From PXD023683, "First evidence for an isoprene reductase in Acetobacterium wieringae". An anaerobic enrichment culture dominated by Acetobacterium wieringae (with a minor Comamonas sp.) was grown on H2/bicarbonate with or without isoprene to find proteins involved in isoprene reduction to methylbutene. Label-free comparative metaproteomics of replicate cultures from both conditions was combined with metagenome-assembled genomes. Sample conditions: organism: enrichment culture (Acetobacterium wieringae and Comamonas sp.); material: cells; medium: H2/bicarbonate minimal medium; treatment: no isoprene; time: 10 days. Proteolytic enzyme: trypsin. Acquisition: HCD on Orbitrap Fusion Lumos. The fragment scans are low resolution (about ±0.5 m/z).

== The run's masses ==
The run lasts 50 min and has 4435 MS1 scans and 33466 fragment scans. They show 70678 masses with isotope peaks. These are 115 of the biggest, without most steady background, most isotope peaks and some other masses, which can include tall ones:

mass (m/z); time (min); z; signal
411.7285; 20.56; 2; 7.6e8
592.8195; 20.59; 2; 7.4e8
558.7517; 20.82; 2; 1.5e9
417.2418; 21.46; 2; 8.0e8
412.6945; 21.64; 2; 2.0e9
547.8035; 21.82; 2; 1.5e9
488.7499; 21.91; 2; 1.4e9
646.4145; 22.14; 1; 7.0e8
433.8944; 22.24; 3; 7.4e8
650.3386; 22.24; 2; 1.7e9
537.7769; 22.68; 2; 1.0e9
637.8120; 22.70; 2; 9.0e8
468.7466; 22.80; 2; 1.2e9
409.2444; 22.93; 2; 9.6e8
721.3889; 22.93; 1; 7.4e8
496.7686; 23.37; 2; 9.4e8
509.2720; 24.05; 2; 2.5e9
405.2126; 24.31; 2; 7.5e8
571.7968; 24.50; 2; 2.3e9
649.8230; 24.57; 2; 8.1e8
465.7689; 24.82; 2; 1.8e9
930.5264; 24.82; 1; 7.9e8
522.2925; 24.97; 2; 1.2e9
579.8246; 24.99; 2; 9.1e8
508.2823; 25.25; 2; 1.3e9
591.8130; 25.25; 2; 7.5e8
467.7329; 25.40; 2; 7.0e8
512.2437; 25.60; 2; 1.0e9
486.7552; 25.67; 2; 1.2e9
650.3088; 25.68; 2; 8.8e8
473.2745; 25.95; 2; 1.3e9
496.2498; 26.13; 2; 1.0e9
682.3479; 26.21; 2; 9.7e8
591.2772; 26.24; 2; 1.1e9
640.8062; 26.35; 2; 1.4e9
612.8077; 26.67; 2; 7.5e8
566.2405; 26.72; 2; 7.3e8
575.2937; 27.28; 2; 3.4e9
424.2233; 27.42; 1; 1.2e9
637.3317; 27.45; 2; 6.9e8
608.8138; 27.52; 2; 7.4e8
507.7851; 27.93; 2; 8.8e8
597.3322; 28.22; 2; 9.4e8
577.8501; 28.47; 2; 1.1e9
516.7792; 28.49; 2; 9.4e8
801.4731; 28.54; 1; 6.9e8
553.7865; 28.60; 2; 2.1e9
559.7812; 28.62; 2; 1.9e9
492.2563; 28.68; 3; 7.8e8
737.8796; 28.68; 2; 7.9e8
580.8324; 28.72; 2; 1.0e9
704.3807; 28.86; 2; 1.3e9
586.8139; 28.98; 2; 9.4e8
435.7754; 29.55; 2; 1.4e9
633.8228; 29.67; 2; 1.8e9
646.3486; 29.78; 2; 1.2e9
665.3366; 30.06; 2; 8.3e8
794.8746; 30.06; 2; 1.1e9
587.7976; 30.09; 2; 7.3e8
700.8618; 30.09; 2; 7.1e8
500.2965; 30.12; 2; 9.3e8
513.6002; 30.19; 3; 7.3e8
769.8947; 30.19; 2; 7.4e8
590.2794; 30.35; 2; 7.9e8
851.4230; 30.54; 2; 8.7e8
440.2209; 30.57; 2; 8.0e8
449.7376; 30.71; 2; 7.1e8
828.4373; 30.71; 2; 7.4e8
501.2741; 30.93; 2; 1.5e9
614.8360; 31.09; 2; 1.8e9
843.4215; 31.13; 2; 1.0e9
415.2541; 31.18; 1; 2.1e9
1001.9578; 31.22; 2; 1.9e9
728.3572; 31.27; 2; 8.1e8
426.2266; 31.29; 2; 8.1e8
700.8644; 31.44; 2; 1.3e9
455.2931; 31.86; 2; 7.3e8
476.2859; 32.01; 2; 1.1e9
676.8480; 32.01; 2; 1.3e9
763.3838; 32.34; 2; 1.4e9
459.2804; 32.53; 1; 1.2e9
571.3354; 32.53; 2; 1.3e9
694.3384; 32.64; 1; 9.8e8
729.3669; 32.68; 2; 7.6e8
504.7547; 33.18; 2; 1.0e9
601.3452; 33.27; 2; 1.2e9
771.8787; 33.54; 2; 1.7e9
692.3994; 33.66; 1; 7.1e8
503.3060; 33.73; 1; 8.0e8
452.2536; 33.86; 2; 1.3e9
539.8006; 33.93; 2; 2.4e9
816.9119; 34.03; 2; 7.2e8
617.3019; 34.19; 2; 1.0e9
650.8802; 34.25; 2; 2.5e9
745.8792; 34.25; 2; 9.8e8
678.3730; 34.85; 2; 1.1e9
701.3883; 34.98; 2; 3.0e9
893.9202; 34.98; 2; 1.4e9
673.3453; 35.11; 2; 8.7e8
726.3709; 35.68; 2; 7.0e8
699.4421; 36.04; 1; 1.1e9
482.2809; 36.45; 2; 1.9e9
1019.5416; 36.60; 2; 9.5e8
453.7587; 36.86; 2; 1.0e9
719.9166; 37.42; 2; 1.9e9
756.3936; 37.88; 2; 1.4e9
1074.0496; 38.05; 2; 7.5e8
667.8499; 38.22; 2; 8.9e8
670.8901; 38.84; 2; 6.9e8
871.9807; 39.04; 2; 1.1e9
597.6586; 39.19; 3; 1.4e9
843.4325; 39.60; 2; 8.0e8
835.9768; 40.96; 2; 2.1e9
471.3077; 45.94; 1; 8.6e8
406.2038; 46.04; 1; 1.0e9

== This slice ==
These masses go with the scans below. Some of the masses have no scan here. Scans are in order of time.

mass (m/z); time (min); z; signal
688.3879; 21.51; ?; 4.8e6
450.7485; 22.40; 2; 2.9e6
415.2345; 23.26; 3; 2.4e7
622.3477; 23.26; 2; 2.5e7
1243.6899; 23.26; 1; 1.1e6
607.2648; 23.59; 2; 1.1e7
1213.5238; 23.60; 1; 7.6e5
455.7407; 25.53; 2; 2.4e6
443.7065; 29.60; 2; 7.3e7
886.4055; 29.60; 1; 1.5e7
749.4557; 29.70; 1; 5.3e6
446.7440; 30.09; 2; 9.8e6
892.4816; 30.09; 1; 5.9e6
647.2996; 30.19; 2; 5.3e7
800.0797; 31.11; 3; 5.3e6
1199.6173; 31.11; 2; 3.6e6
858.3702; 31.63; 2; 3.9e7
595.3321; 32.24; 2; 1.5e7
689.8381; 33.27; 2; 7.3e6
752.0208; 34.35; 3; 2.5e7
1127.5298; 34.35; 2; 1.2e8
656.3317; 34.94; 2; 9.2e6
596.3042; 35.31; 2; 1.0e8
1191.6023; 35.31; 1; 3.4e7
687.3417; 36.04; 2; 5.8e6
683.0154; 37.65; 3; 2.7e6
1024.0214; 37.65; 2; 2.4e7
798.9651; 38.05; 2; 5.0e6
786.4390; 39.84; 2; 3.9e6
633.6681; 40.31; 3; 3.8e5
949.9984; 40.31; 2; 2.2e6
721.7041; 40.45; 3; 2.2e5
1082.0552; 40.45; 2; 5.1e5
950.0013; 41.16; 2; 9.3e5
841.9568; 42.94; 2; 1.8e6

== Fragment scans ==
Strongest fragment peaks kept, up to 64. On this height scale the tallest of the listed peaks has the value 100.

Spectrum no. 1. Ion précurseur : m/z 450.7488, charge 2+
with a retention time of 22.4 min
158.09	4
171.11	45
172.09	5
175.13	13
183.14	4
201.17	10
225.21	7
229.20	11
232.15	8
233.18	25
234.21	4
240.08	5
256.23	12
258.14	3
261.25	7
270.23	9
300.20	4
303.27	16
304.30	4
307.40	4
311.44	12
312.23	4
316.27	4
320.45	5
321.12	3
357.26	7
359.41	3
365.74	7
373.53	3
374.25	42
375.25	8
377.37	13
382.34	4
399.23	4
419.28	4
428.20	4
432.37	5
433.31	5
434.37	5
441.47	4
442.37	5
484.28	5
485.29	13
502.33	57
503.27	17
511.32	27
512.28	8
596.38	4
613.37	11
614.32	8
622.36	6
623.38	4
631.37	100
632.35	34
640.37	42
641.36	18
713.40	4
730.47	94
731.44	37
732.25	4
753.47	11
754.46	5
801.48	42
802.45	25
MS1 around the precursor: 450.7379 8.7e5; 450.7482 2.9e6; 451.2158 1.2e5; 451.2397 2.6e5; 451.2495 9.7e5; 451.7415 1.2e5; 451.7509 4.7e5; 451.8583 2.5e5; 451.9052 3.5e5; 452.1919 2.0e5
Labelled peaks:
y1 +R	175.13
y2 +G	232.15
y3 +A	303.27
y4 +A	374.25
y5 +Q	502.33
y6 +E	631.37
y7 +V	730.47
y7²⁺	365.74
y8 +A	801.48
b2 +VA	171.11
b3 +V	270.23
b4 +E	399.23
y5-H2O	484.28
y5-NH3	485.29
y6-H2O	613.37
y7-NH3	713.40
y4 13C	375.25
y5 13C	503.27
y6 13C	632.35
y7 13C	731.44
y8 13C	802.45
Call: VAVEQAAGR
Est. probability: 0.99

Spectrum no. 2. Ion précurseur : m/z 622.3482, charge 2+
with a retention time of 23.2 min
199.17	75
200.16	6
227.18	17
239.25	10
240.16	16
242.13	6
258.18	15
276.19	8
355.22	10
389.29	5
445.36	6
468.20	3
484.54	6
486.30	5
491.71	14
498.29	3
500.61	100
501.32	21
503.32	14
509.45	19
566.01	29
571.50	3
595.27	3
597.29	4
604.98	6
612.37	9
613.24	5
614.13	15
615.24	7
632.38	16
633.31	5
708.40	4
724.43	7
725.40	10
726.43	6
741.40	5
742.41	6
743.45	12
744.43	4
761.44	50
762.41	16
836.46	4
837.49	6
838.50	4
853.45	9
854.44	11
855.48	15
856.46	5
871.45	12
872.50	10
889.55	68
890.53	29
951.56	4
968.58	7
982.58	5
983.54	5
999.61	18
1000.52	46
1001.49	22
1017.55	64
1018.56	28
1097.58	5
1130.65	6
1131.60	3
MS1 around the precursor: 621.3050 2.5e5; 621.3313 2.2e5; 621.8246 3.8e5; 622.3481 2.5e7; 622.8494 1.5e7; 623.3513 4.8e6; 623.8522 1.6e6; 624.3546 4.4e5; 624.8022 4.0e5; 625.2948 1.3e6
Labelled peaks:
y2 +EK	276.19
y3 +L	389.29
y4 +N	503.32
y5 +E	632.38
y6 +E	761.44
y7 +K	889.55
y7²⁺	445.36
y8 +Q	1017.55
y8²⁺	509.45
y9 +I	1130.65
y9²⁺	566.01
b2 +LI	227.18
b3 +Q	355.22
b5 +KE	612.37
b6 +E	741.40
b7 +N	855.48
b8 +L	968.58
b9 +E	1097.58
y2-H2O	258.18
y4-NH3	486.30
y6-H2O	743.45
y7-H2O	871.45
y8-H2O	999.61
y8-NH3	1000.52
b6-NH3	724.43
b7-H2O	837.49
b8-NH3	951.56
a2	199.17
y5 13C	633.31
y6 13C	762.41
b7 13C	856.46
y7 13C	890.53
y8-NH3 13C	1001.49
y8 13C	1018.56
y9 13C	1131.60
Call: LIQKEENLEK
Est. probability: 0.99

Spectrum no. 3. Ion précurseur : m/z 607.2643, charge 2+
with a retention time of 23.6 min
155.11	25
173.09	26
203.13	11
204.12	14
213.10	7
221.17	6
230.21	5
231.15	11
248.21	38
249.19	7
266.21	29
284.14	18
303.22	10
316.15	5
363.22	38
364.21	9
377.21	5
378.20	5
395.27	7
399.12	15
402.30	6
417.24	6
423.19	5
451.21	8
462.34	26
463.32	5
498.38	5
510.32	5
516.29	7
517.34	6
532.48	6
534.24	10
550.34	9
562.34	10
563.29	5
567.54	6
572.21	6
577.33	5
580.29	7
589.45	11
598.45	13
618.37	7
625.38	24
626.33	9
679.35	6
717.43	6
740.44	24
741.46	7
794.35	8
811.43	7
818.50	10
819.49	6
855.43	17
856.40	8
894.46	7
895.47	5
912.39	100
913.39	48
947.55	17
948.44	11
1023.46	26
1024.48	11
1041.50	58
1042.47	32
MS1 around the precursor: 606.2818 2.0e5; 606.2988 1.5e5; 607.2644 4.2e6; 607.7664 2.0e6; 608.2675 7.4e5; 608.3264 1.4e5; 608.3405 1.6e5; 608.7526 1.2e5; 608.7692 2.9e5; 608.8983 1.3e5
Labelled peaks:
y2 +TK	248.21
y3 +D	363.22
y4 +V	462.34
y5 +Y	625.38
y6 +D	740.44
y7 +D	855.43
y8 +G	912.39
y9 +E	1041.50
b2 +AT	173.09
y2-H2O	230.21
y2-NH3	231.15
y8-H2O	894.46
y9-H2O	1023.46
b2-H2O	155.11
b3-H2O	284.14
p-H2O²⁺	598.45
y3 13C	364.21
y4 13C	463.32
y5 13C	626.33
y6 13C	741.46
y7 13C	856.40
y8 13C	913.39
y9 13C	1042.47
Call: ATEGDDYVDTK
Est. probability: 0.99

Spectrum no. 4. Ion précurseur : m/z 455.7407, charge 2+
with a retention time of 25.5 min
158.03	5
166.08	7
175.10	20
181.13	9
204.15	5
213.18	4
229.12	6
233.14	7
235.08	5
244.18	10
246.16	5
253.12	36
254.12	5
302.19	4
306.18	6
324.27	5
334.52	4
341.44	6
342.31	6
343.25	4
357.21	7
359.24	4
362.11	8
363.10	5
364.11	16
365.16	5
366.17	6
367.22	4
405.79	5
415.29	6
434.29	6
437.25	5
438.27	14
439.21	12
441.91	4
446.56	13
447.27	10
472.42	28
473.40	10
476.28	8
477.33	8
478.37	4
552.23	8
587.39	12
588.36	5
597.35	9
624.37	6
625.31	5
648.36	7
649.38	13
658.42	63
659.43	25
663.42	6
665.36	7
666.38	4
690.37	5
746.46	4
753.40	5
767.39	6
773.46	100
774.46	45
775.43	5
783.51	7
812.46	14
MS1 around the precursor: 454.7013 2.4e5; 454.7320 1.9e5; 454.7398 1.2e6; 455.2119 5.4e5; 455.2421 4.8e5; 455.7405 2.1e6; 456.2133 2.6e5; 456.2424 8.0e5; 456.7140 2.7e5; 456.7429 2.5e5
Labelled peaks:
y1 +R	175.10
y2 +A	246.16
y3 +L	359.24
y4 +L	472.42
y5 +D	587.39
y6 +A	658.42
y7 +D	773.46
b2 +HD	253.12
b4 +AD	439.21
b5 +L	552.23
b6 +L	665.36
y2-NH3	229.12
y3-NH3	342.31
b2-H2O	235.08
b3-H2O	306.18
y4 13C	473.40
y5 13C	588.36
y6 13C	659.43
y7 13C	774.46
Call: HDADLLAR
Est. probability: 0.99

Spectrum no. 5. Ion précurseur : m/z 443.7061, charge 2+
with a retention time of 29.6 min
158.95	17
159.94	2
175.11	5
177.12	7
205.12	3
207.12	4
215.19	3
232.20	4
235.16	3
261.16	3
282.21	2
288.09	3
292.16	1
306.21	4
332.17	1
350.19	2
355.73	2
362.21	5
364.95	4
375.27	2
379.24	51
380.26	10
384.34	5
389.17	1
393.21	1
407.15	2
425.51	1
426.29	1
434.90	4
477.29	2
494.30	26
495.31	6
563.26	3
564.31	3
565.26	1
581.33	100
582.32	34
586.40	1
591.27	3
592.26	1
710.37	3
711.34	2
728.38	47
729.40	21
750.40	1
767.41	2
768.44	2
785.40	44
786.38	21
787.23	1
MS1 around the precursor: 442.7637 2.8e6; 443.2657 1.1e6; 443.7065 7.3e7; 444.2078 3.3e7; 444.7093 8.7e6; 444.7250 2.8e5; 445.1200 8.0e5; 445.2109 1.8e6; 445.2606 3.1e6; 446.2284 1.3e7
Labelled peaks:
y1 +R	175.11
y2 +G	232.20
y3 +F	379.24
y4 +D	494.30
y5 +S	581.33
y6 +F	728.38
y7 +G	785.40
b2 +TG	158.95
b3 +F	306.21
b4 +S	393.21
y2-NH3	215.19
y3-NH3	362.21
y5-H2O	563.26
y6-H2O	710.37
y7-NH3	768.44
b3-H2O	288.09
p-H2O²⁺	434.90
y3 13C	380.26
y4 13C	495.31
y5 13C	582.32
y6 13C	729.40
y7 13C	786.38
Call: TGFSDFGR
Est. probability: 0.99

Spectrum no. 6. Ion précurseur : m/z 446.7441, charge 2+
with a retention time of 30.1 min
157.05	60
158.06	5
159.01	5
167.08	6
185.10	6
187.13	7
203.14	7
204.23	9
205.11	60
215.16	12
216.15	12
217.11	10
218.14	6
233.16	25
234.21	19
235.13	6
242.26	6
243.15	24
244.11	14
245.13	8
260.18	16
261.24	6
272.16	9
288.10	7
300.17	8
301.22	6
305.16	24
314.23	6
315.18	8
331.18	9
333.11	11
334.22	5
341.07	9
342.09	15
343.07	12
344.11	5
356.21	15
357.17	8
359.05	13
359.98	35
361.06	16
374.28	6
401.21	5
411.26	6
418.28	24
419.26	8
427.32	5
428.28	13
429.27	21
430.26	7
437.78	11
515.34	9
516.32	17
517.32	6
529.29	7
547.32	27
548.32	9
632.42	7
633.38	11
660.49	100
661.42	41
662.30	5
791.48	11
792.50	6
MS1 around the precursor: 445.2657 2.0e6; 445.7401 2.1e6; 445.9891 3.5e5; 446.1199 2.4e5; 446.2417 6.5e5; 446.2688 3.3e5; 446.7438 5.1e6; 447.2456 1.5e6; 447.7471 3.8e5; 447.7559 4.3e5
Labelled peaks:
y2 +SK	234.21
y3 +A	305.16
y4 +L	418.28
y5 +E	547.32
y6 +L	660.49
y7 +M	791.48
b2 +TM	233.16
y4-NH3	401.21
y5-H2O	529.29
b2-H2O	215.16
a2	205.11
p-H2O²⁺	437.78
y4 13C	419.26
y5 13C	548.32
y6 13C	661.42
y7 13C	792.50
Call: TMLELASK
Est. probability: 0.99

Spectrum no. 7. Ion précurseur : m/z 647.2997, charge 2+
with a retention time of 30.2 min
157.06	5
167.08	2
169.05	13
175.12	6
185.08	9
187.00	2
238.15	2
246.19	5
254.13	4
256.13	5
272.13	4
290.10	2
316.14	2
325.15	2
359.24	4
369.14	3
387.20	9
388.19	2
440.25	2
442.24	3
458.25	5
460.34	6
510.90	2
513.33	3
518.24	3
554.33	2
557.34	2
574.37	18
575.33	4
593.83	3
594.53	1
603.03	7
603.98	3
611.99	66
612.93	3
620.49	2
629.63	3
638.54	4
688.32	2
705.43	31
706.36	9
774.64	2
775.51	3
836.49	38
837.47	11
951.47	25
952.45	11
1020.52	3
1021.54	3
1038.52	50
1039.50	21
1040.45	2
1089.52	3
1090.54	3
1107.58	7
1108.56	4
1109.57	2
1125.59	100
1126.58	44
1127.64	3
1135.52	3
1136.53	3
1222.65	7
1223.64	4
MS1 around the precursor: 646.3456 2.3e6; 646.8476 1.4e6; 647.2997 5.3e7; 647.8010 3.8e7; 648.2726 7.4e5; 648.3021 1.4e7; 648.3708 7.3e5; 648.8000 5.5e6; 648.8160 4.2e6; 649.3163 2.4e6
Labelled peaks:
y1 +R	175.12
y2 +A	246.19
y3 +L	359.24
y4 +T	460.34
y5 +N	574.37
y6 +M	705.43
y7 +M	836.49
y8 +D	951.47
y9 +S	1038.52
y10 +S	1125.59
y11 +P	1222.65
y11²⁺	611.99
b2 +AP	169.05
b3 +S	256.13
b5 +SD	458.25
y1-H2O	157.06
y4-H2O	442.24
y5-NH3	557.34
y10-H2O	1107.58
b3-H2O	238.15
b4-H2O	325.15
b5-H2O	440.25
p-H2O²⁺	638.54
y5 13C	575.33
y6 13C	706.36
y7 13C	837.47
y8 13C	952.45
y9 13C	1039.50
y10 13C	1126.58
y11 13C	1223.64
Call: APSSDMMNTLAR
Est. probability: 0.99

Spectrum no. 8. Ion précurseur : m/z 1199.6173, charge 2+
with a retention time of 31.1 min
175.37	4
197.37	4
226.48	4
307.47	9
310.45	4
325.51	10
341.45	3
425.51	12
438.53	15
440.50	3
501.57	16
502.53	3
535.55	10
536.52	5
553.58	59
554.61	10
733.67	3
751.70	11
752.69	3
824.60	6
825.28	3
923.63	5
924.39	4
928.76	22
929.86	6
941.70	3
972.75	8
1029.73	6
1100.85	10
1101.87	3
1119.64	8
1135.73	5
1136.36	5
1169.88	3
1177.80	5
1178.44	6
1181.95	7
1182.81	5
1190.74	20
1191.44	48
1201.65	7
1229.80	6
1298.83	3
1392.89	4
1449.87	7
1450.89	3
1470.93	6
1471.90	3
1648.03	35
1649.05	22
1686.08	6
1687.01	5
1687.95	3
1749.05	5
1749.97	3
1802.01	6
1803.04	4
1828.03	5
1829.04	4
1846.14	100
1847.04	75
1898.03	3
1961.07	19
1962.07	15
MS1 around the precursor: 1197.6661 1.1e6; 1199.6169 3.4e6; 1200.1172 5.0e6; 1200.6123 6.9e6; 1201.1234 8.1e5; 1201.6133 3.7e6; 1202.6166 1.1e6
Labelled peaks:
y1 +R	175.37
y4 +NVL	501.57
y9	928.76
y10 +T	1029.73
y11 +A	1100.85
y12 +E	1229.80
y13 +Y	1392.89
y14 +G	1449.87
y16 +PT	1648.03
y16²⁺	824.60
y17 +T	1749.05
y18 +P	1846.14
y18²⁺	923.63
y19 +D	1961.07
y22²⁺ +PVI	1135.73
b2 +KP	226.48
b3 +V	325.51
b4 +I	438.53
b5 +D	553.58
b7 +PT	751.70
b11	1169.88
b12 +E	1298.83
b14 +AT	1470.93
b19	1898.03
y18-H2O	1828.03
b3-H2O	307.47
b5-H2O	535.55
b7-H2O	733.67
p-H2O²⁺	1190.74
y4 13C	502.53
b5 13C	554.61
b7 13C	752.69
y9 13C	929.86
y11 13C	1101.87
y14 13C	1450.89
b14 13C	1471.90
y16 13C	1649.05
y17 13C	1749.97
y18 13C	1847.04
y19 13C	1962.07
Call: KPVIDPTPTGYEATPAGSDNVLR
Est. probability: 0.99

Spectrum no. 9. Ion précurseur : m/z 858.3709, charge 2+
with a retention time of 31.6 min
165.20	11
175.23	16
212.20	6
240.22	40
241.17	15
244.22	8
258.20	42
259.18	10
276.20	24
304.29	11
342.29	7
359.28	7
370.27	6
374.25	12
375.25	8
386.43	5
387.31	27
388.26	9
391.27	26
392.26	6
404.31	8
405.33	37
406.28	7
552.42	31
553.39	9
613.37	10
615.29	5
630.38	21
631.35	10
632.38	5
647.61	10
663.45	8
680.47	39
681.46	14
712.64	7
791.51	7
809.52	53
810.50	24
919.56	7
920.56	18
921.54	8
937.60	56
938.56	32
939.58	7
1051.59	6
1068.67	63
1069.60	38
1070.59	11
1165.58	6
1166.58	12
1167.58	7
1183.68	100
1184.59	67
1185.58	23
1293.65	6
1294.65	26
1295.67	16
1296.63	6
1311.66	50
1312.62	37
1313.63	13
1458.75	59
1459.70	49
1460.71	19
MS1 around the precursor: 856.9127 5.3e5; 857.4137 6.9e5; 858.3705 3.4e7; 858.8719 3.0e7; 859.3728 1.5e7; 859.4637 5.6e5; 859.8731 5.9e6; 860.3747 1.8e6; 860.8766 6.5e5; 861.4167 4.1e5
Labelled peaks:
y1 +R	175.23
y2 +E	304.29
y4 +FT	552.42
y5 +Q	680.47
y6 +E	809.52
y7 +Q	937.60
y8 +M	1068.67
y9 +D	1183.68
y10 +Q	1311.66
y11 +F	1458.75
b2 +EQ	258.20
y5-NH3	663.45
y6-H2O	791.51
y7-H2O	919.56
y7-NH3	920.56
y8-NH3	1051.59
y9-H2O	1165.58
y9-NH3	1166.58
y10-H2O²⁺	647.61
b2-H2O	240.22
b5-H2O	630.38
b3-H2O or y3-H2O	387.31
y3 or b3	405.33
b10-NH3 or y10-NH3	1294.65
y4 13C	553.39
y5 13C	681.46
y6 13C	810.50
y7-NH3 13C	921.54
y7 13C	938.56
y8 13C	1069.60
y9-NH3 13C	1167.58
y9 13C	1184.59
y10 13C	1312.62
y11 13C	1459.70
Call: EQFQDMQEQFTER
Est. probability: 0.99

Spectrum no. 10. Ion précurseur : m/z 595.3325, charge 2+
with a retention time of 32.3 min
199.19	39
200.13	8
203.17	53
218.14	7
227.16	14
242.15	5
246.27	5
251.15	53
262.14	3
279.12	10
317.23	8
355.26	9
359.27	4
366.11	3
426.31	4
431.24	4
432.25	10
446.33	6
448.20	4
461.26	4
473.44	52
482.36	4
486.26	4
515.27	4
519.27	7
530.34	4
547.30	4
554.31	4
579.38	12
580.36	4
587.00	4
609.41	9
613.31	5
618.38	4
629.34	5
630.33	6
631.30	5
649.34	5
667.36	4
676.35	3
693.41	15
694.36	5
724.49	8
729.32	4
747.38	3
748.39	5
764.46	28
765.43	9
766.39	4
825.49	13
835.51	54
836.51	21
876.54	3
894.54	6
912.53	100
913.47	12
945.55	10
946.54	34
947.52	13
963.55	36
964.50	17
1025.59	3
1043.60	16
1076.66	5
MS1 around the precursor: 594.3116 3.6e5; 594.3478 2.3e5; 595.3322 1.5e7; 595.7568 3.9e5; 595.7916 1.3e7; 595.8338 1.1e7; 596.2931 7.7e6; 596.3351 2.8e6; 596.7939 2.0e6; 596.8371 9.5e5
Labelled peaks:
y2 +AK	218.14
y3 +V	317.23
y4 +D	432.25
y5 +F	579.38
y6 +N	693.41
y7 +A	764.46
y8 +A	835.51
y9 +Q	963.55
y9²⁺	482.36
y10 +L	1076.66
b2 +LL	227.16
b3 +Q	355.26
b4 +A	426.31
b10	1043.60
y6-NH3	676.35
y7-NH3	747.38
y9-H2O	945.55
y9-NH3	946.54
y9-H2O²⁺	473.44
b10-H2O	1025.59
a2	199.19
y5 13C	580.36
y6 13C	694.36
y7 13C	765.43
y8 13C	836.51
y9-NH3 13C	947.52
y9 13C	964.50
Call: LLQAANFDVAK
Est. probability: 0.99

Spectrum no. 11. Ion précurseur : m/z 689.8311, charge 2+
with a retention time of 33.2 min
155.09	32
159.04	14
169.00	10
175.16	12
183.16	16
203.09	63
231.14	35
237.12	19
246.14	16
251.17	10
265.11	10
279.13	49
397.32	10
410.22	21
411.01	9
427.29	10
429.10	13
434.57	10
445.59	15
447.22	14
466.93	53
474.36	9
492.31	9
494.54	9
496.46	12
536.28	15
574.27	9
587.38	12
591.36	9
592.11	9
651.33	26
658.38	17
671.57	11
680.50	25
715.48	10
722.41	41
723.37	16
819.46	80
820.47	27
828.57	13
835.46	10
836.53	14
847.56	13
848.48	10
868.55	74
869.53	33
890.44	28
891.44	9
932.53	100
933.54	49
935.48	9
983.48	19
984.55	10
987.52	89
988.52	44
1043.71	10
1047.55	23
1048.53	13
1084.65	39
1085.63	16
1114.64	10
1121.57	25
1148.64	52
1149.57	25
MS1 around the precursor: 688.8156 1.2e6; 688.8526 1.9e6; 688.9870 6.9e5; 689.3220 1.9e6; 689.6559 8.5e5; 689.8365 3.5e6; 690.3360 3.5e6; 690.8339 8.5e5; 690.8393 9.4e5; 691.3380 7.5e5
Labelled peaks:
y4	492.31
y5 +V	591.36
y6 +M	722.41
y7 +P	819.46
y7²⁺	410.22
y8 +A	890.44
y9 +P	987.52
y9²⁺	494.54
b2 +YD	279.13
y5-NH3	574.27
a2	251.17
y6 13C	723.37
y7 13C	820.47
y8 13C	891.44
y9 13C	988.52
Call: YDLPAPMVETDK
Est. probability: 0.99

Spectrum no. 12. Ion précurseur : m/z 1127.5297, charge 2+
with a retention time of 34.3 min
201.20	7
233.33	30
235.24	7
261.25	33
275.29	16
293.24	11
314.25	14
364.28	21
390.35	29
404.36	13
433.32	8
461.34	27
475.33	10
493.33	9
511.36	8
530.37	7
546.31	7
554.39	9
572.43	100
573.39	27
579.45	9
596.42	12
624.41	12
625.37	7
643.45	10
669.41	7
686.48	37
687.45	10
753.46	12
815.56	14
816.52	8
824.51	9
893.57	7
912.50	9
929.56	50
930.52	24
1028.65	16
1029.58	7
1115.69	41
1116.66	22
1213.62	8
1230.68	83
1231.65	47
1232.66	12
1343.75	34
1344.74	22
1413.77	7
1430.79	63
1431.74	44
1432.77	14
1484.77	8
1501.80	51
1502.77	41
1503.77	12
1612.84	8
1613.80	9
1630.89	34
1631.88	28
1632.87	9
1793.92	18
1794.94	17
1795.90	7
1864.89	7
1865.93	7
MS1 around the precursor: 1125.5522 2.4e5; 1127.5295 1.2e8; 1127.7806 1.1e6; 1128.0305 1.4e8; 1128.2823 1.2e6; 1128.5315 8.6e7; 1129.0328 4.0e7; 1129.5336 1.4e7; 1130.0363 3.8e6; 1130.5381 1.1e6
Labelled peaks:
y3 +GAK	275.29
y4 +E	404.36
y5 +A	475.33
y6 +P	572.43
y7 +N	686.48
y8 +E	815.56
y9 +N	929.56
y10 +V	1028.65
y11 +S	1115.69
y12 +D	1230.68
y13 +I	1343.75
y14 +S	1430.79
y15 +A	1501.80
y16 +E	1630.89
y17 +Y	1793.92
y18 +A	1864.89
b2 +FL	261.25
b3 +E	390.35
b4 +A	461.34
b5 +Y	624.41
b6 +E	753.46
b7 +A	824.51
y2-NH3	201.20
y6-H2O	554.39
y7-NH3	669.41
y9-NH3	912.50
y12-NH3	1213.62
y14-NH3	1413.77
y15-NH3	1484.77
y16-H2O	1612.84
y16-NH3	1613.80
b8-H2O	893.57
a2	233.33
a4	433.32
a5	596.42
y6 13C	573.39
y7 13C	687.45
y8 13C	816.52
y9 13C	930.52
y10 13C	1029.58
y11 13C	1116.66
y12 13C	1231.65
y13 13C	1344.74
y14 13C	1431.74
y15 13C	1502.77
y16 13C	1631.88
y17 13C	1794.94
y18 13C	1865.93
Call: FLEAYEASIDSVNENPAEGAK
Est. probability: 0.99

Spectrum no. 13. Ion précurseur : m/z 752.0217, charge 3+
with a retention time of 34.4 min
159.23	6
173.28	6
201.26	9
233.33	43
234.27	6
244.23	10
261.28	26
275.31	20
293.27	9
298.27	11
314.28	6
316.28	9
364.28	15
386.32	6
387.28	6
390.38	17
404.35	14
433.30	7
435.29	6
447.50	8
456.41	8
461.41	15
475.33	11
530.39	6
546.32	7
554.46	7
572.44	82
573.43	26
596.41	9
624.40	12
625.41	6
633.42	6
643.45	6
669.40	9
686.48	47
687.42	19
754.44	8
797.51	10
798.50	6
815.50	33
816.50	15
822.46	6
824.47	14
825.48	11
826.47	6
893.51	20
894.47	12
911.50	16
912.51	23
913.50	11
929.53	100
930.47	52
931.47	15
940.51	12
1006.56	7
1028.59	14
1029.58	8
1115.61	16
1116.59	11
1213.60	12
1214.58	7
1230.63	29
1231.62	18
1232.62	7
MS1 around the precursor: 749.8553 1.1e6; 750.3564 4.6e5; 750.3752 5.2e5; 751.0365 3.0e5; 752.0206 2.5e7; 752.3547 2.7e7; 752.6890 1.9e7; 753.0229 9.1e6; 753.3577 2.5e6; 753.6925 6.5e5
Same neutral mass as scan 12, in a different charge state and at about the same time. The peaks in common include that scan's y5, y6, y7, y8, y9, y10, y11 and y12.
Labelled peaks:
y3 +GAK	275.31
y4 +E	404.35
y5 +A	475.33
y6 +P	572.44
y7 +N	686.48
y8 +E	815.50
y9 +N	929.53
y10 +V	1028.59
y11 +S	1115.61
y12 +D	1230.63
b2 +FL	261.28
b3 +E	390.38
b4 +A	461.41
b5 +Y	624.40
b7 +EA	824.47
b8 +S	911.50
y2-NH3	201.26
y4-H2O	386.32
y4-NH3	387.28
y6-H2O	554.46
y7-NH3	669.40
y8-H2O	797.51
y9-NH3	912.51
y12-NH3	1213.60
b8-H2O	893.51
b9-H2O	1006.56
a2	233.33
a5	596.41
y6 13C	573.43
b5 13C	625.41
y7 13C	687.42
y8 13C	816.50
b8-H2O 13C	894.47
y9-NH3 13C	913.50
y9 13C	930.47
y10 13C	1029.58
y11 13C	1116.59
y12-NH3 13C	1214.58
y12 13C	1231.62
Call: FLEAYEASIDSVNENPAEGAK
Est. probability: 0.99

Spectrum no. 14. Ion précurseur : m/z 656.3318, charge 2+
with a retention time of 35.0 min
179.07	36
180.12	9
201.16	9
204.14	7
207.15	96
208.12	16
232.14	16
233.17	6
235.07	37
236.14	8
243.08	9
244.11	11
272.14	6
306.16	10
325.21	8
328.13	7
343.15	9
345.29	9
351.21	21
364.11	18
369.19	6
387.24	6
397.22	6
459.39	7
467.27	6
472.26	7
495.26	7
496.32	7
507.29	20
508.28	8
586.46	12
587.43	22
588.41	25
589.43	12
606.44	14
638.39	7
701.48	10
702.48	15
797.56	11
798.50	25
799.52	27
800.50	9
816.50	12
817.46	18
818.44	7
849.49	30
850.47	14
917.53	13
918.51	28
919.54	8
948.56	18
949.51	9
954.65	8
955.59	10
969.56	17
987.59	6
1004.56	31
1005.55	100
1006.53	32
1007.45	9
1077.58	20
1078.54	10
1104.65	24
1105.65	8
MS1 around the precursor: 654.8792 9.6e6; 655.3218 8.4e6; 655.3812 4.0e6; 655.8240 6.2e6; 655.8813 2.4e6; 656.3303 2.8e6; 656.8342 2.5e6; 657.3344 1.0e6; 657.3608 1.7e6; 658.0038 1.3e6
Labelled peaks:
y2 +GK	204.14
y3 +F	351.21
y5 +GV	507.29
y6 +V	606.44
y8 +NE	849.49
y9 +V	948.56
y10 +E	1077.58
b2 +SF	235.07
b3 +E	364.11
a2	207.15
y5 13C	508.28
y8 13C	850.47
y9 13C	949.51
y10 13C	1078.54
Call: SFEVNEVGVFGK
Est. probability: 0.99

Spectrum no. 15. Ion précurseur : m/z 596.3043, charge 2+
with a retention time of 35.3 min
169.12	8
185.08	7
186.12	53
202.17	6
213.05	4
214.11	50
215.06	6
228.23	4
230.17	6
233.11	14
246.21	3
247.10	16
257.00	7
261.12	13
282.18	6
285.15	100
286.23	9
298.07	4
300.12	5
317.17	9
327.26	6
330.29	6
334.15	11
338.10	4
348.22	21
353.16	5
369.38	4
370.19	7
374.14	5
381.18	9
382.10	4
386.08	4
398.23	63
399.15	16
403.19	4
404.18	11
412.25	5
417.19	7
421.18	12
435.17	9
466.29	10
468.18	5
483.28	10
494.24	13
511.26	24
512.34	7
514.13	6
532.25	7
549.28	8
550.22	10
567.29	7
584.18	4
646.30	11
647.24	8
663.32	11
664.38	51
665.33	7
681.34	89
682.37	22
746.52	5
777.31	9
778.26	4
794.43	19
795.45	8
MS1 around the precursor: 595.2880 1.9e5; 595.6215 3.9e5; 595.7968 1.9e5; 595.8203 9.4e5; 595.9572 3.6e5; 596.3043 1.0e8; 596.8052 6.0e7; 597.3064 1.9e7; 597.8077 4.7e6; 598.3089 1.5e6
Labelled peaks:
y2 +NN	247.10
y3 +S	334.15
y4 +S	421.18
y5 +Y	584.18
y6 +P	681.34
y7 +L	794.43
b2 +NV	214.11
b3 +A	285.15
b4 +L	398.23
b5 +L	511.26
y2-NH3	230.17
y3-NH3	317.17
y4-H2O	403.19
y4-NH3	404.18
y5-NH3	567.29
y7-NH3	777.31
b4-NH3	381.18
b5-NH3	494.24
a2	186.12
a4	370.19
a5	483.28
b4 13C	399.15
b5 13C	512.34
y6 13C	682.37
y7-NH3 13C	778.26
y7 13C	795.45
Call: NVALLPYSSNN
Est. probability: 0.99

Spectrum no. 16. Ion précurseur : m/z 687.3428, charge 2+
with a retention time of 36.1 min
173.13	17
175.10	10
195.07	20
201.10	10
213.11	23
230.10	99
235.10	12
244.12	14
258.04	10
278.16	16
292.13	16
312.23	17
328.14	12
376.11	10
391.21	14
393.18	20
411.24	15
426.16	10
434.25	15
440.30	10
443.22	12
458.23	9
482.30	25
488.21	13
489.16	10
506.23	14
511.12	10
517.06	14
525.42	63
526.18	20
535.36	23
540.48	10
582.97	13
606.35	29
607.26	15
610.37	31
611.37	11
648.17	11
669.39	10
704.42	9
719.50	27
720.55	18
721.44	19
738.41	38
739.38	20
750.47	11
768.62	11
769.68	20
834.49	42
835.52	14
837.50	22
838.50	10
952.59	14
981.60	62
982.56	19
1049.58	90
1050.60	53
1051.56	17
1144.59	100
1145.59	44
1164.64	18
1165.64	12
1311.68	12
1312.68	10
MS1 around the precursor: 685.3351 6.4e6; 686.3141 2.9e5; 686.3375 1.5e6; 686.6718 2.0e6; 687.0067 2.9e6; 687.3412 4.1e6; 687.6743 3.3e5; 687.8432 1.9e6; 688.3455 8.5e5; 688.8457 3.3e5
Labelled peaks:
y2 +MK	278.16
y4 +GV	434.25
y5 +T	535.36
y6 +A	606.35
y7 +L	719.50
y8 +D	834.49
y9 +F	981.60
y10 +Y	1144.59
b2 +TQ	230.10
b3 +Y	393.18
b2-NH3	213.11
b3-NH3	376.11
b6-H2O	750.47
y6 13C	607.26
y8 13C	835.52
y9 13C	982.56
y10 13C	1145.59
Call: TQYFDLATGVMK
Est. probability: 0.99

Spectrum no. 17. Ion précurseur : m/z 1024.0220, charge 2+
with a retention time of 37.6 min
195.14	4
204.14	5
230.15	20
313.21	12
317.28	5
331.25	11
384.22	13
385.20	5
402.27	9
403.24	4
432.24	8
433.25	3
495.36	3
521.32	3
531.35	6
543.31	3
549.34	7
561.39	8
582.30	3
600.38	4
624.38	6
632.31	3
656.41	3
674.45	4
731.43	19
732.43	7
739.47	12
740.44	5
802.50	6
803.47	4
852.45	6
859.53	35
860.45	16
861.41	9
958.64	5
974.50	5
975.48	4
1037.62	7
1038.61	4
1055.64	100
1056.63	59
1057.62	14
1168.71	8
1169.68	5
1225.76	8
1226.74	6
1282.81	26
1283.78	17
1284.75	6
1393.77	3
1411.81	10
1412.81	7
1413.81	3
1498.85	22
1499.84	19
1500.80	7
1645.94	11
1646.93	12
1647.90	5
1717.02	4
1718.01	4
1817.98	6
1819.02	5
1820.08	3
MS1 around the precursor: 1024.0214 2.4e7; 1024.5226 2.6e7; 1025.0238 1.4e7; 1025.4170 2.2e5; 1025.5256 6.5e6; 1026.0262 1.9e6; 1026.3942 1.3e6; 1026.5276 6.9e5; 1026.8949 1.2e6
Labelled peaks:
y2 +GK	204.14
y3 +L	317.28
y4 +D	432.24
y5 +E	561.39
y6 +L	674.45
y7 +G	731.43
y8 +A	802.50
y9 +G	859.53
y10 +V	958.64
y11 +P	1055.64
y12 +L	1168.71
y13 +G	1225.76
y14 +G	1282.81
y15 +E	1411.81
y16 +S	1498.85
y17 +F	1645.94
y18 +A	1717.02
y19 +T	1817.98
b2 +TQ	230.15
b3 +T	331.25
b4 +A	402.27
b5 +F	549.34
y5-H2O	543.31
y6-H2O	656.41
y11-H2O	1037.62
y15-H2O	1393.77
b3-H2O	313.21
b4-H2O	384.22
b5-H2O	531.35
b10-H2O	974.50
a5	521.32
b4 13C	403.24
y4 13C	433.25
y7 13C	732.43
y8 13C	803.47
y9 13C	860.45
y11 13C	1056.63
y12 13C	1169.68
y13 13C	1226.74
y14 13C	1283.78
y15 13C	1412.81
y16 13C	1499.84
y17 13C	1646.93
y18 13C	1718.01
y19 13C	1819.02
Call: TQTAFSEGGLPVGAGLEDLGK
Est. probability: 0.99

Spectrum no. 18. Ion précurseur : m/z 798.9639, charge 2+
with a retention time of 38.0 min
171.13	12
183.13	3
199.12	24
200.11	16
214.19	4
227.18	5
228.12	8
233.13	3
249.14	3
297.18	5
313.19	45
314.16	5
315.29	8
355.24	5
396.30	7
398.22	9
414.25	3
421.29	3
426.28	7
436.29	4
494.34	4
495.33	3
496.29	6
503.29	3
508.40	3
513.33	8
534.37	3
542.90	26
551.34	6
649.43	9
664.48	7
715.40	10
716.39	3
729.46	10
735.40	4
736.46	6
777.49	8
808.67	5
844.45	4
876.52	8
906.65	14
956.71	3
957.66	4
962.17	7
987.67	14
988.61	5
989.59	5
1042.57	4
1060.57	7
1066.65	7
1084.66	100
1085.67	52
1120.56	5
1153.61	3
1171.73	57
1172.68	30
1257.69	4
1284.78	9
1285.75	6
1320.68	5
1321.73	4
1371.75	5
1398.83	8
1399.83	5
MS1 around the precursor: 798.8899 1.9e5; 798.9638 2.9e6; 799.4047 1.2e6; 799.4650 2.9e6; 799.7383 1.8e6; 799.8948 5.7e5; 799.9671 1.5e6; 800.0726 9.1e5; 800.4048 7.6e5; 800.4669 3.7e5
Labelled peaks:
y4	436.29
y5 +D	551.34
y6 +L	664.48
y7 +L	777.49
y9 +PI	987.67
y9²⁺	494.34
y10 +P	1084.66
y10²⁺	542.90
y11 +S	1171.73
y12 +I	1284.78
y13 +N	1398.83
b2 +VV	199.12
b3 +N	313.19
b4 +I	426.28
b5 +S	513.33
y10-H2O	1066.65
y11-H2O	1153.61
b5-NH3	496.29
a2	171.13
a4	398.22
y9 13C	988.61
y10 13C	1085.67
y11 13C	1172.68
y12 13C	1285.75
y13 13C	1399.83
Call: VVNISPPILLDTTSK
Est. probability: 0.99

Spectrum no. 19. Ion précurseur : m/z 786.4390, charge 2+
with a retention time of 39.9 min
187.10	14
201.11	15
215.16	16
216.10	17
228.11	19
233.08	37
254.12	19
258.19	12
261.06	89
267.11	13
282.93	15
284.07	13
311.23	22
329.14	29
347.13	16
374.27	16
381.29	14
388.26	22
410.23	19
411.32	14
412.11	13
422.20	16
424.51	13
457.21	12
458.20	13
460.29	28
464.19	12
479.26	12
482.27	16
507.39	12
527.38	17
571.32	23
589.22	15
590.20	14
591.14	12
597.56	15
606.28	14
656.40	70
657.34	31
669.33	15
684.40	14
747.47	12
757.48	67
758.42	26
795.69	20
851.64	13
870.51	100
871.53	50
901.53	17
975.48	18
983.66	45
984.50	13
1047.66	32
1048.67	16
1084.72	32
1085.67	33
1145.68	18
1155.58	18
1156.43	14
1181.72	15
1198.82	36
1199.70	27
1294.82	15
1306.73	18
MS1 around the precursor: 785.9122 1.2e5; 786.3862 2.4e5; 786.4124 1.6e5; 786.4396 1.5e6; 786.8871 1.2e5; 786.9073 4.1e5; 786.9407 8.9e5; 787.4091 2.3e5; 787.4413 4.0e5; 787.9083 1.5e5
Labelled peaks:
y3 +AEK	347.13
y4 +L	460.29
y6 +PV	656.40
y7 +T	757.48
y8 +L	870.51
y9 +I	983.66
y10 +T	1084.72
y11 +N	1198.82
b2 +ME	261.06
b3 +I	374.27
b5 +NT	589.22
y2-H2O	258.19
y11-NH3	1181.72
y12-NH3	1294.82
b5-H2O	571.32
b6-H2O	684.40
a2	233.08
y6 13C	657.34
y7 13C	758.42
y8 13C	871.53
y9 13C	984.50
y11 13C	1199.70
Call: MEINTILTPVLAEK
Est. probability: 0.99

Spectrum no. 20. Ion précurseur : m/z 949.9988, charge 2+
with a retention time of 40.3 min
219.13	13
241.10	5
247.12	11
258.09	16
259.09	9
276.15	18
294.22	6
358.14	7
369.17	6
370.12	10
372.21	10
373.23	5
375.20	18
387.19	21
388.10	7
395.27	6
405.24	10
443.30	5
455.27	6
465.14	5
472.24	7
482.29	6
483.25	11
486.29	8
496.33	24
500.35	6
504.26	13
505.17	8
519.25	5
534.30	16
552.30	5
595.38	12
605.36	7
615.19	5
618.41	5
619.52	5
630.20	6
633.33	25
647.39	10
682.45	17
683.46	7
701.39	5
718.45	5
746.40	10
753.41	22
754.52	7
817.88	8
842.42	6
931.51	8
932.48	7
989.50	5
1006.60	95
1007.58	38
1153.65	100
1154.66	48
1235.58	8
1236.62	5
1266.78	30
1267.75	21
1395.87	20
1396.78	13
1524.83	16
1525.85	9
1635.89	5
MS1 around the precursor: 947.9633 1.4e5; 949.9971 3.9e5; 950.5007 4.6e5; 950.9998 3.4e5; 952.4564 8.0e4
Labelled peaks:
y2 +FK	294.22
y3 +T	395.27
y4 +T	496.33
y5 +V	595.38
y6 +S	682.45
y7 +A	753.41
y10 +GPV	1006.60
y11 +F	1153.65
y12 +I	1266.78
y13 +E	1395.87
y14 +E	1524.83
b2 +VF	247.12
b3 +Q	375.20
b4 +E	504.26
b5 +E	633.33
b6 +I	746.40
y2-H2O	276.15
y9-H2O	931.51
y10-NH3	989.50
y15-NH3	1635.89
b3-NH3	358.14
b4-H2O	486.29
b5-H2O	615.19
a2	219.13
a5	605.36
a6	718.45
y6 13C	683.46
y7 13C	754.52
y10 13C	1007.58
y11 13C	1154.66
y12 13C	1267.75
y13 13C	1396.78
y14 13C	1525.85
Call: VFQEEIFGPVASVTTFK
Est. probability: 0.99

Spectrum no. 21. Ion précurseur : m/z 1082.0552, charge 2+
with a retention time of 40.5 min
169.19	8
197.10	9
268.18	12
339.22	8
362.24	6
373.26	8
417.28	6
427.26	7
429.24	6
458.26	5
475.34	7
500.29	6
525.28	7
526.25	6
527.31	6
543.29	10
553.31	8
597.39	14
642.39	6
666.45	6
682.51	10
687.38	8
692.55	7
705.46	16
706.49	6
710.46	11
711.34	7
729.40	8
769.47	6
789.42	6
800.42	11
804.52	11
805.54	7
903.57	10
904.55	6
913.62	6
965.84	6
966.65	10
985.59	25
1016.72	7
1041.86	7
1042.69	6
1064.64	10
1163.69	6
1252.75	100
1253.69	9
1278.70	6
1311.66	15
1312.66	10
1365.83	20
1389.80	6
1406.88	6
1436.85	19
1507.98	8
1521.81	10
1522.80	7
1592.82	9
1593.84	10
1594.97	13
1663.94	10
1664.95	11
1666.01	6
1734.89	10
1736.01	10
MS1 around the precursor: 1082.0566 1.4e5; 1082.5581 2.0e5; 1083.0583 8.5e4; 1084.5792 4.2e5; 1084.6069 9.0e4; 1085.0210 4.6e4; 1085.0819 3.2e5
Labelled peaks:
y3 +NTK	362.24
y4 +L	475.34
y6 +TE	705.46
y7 +V	804.52
y8 +V	903.57
y10 +FI	1163.69
y11 +D	1278.70
y12 +Q	1406.88
y13 +D	1521.81
y14 +A	1592.82
y15 +A	1663.94
y16 +A	1734.89
b4	429.24
b5 +A	500.29
b7 +AA	642.39
y4-NH3	458.26
y6-H2O	687.38
y12-NH3	1389.80
b6-H2O	553.31
a6	543.29
a8	729.40
y6 13C	706.49
y7 13C	805.54
y8 13C	904.55
y13 13C	1522.80
y14 13C	1593.84
y15 13C	1664.95
y16 13C	1736.01
Call: MTPVAAADQDFIVVTELNTK
Est. probability: 0.99

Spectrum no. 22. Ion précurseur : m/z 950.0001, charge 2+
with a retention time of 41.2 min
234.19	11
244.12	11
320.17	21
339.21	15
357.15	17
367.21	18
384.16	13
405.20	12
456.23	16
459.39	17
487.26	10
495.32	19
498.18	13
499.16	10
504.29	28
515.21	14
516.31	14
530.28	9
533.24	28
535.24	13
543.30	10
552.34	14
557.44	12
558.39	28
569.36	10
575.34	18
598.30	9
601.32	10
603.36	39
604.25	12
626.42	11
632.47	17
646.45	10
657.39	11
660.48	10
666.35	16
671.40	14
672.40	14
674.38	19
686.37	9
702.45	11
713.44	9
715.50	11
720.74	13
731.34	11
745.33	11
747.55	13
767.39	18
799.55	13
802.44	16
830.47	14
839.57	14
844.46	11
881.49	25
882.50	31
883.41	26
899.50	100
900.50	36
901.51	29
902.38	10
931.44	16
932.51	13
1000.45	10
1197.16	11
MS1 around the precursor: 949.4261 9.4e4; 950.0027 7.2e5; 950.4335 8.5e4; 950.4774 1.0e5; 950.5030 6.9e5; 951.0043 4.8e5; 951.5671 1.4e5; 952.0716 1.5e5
Labelled peaks:
y2 +TN	234.19
y4 +GN	405.20
y5 +Q	533.24
y6 +V	632.47
y8 +LG	802.44
y9 +P	899.50
b3 +FGD	320.17
b5 +LA	504.29
b6 +V	603.36
b7 +V	702.45
b9 +AA	844.46
y5-H2O	515.21
y7-H2O	671.40
y9-H2O	881.49
y9-NH3	882.50
a6	575.34
a7	674.38
b6 13C	604.25
y9 13C	900.50
Call: FGDLAVVAAGVPLGVQGNTN
Est. probability: 0.99

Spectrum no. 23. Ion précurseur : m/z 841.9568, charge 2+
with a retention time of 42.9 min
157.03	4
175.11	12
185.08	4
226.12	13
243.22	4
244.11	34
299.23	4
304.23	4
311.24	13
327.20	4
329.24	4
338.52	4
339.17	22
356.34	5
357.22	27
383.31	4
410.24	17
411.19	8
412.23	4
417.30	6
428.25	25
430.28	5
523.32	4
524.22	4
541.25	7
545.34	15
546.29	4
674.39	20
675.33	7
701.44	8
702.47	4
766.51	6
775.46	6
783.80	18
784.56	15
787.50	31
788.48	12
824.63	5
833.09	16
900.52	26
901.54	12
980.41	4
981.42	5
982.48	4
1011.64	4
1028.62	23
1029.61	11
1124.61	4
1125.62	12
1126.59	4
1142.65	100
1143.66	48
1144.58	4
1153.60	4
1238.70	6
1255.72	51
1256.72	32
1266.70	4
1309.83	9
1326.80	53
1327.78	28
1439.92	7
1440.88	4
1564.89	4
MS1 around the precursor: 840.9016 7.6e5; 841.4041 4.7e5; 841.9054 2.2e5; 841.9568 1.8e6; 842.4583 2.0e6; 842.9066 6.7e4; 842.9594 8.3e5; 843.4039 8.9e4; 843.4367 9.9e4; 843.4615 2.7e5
Labelled peaks:
y1 +R	175.11
y2 +E	304.23
y3 +L	417.30
y4 +Q	545.34
y5 +E	674.39
y6 +L	787.50
y7 +L	900.52
y8 +Q	1028.62
y9 +N	1142.65
y10 +I	1255.72
y11 +A	1326.80
y12 +I	1439.92
b2 +EN	244.11
b3 +I	357.22
b4 +A	428.25
b5 +I	541.25
b11	1266.70
y8-NH3	1011.64
y9-H2O	1124.61
y9-NH3	1125.62
y11-NH3	1309.83
b2-H2O	226.12
b3-H2O	339.17
b4-H2O	410.24
b5-H2O	523.32
b7-NH3	766.51
a3	329.24
p-H2O²⁺	833.09
y4 13C	546.29
y5 13C	675.33
y6 13C	788.48
y7 13C	901.54
y8 13C	1029.61
y9-NH3 13C	1126.59
y9 13C	1143.66
y10 13C	1256.72
y11 13C	1327.78
y12 13C	1440.88
Call: ENIAINQLLEQLER
Est. probability: 0.99

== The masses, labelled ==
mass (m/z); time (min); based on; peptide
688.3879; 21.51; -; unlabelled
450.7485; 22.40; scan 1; VAVEQAAGR
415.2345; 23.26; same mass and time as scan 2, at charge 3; LIQKEENLEK
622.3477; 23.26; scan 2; LIQKEENLEK
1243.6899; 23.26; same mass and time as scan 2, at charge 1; LIQKEENLEK
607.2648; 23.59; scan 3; ATEGDDYVDTK
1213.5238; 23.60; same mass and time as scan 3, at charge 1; ATEGDDYVDTK
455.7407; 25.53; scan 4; HDADLLAR
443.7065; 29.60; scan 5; TGFSDFGR
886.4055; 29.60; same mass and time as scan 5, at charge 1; TGFSDFGR
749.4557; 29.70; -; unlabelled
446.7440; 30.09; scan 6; TMLELASK
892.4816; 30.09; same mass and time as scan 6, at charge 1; TMLELASK
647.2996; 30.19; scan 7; APSSDMMNTLAR
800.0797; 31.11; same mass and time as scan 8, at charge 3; KPVIDPTPTGYEATPAGSDNVLR
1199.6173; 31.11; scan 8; KPVIDPTPTGYEATPAGSDNVLR
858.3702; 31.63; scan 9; EQFQDMQEQFTER
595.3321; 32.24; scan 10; LLQAANFDVAK
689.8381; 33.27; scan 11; YDLPAPMVETDK
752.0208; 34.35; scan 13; FLEAYEASIDSVNENPAEGAK
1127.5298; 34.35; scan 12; FLEAYEASIDSVNENPAEGAK
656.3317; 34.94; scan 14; SFEVNEVGVFGK
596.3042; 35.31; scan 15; NVALLPYSSNN
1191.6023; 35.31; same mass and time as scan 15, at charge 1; NVALLPYSSNN
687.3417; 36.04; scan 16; TQYFDLATGVMK
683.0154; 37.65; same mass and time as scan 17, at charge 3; TQTAFSEGGLPVGAGLEDLGK
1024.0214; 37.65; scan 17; TQTAFSEGGLPVGAGLEDLGK
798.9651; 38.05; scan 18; VVNISPPILLDTTSK
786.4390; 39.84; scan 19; MEINTILTPVLAEK
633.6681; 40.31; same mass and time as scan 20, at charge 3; VFQEEIFGPVASVTTFK
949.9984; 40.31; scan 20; VFQEEIFGPVASVTTFK
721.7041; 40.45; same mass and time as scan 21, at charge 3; MTPVAAADQDFIVVTELNTK
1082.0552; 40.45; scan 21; MTPVAAADQDFIVVTELNTK
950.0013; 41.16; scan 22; FGDLAVVAAGVPLGVQGNTN
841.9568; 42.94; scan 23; ENIAINQLLEQLER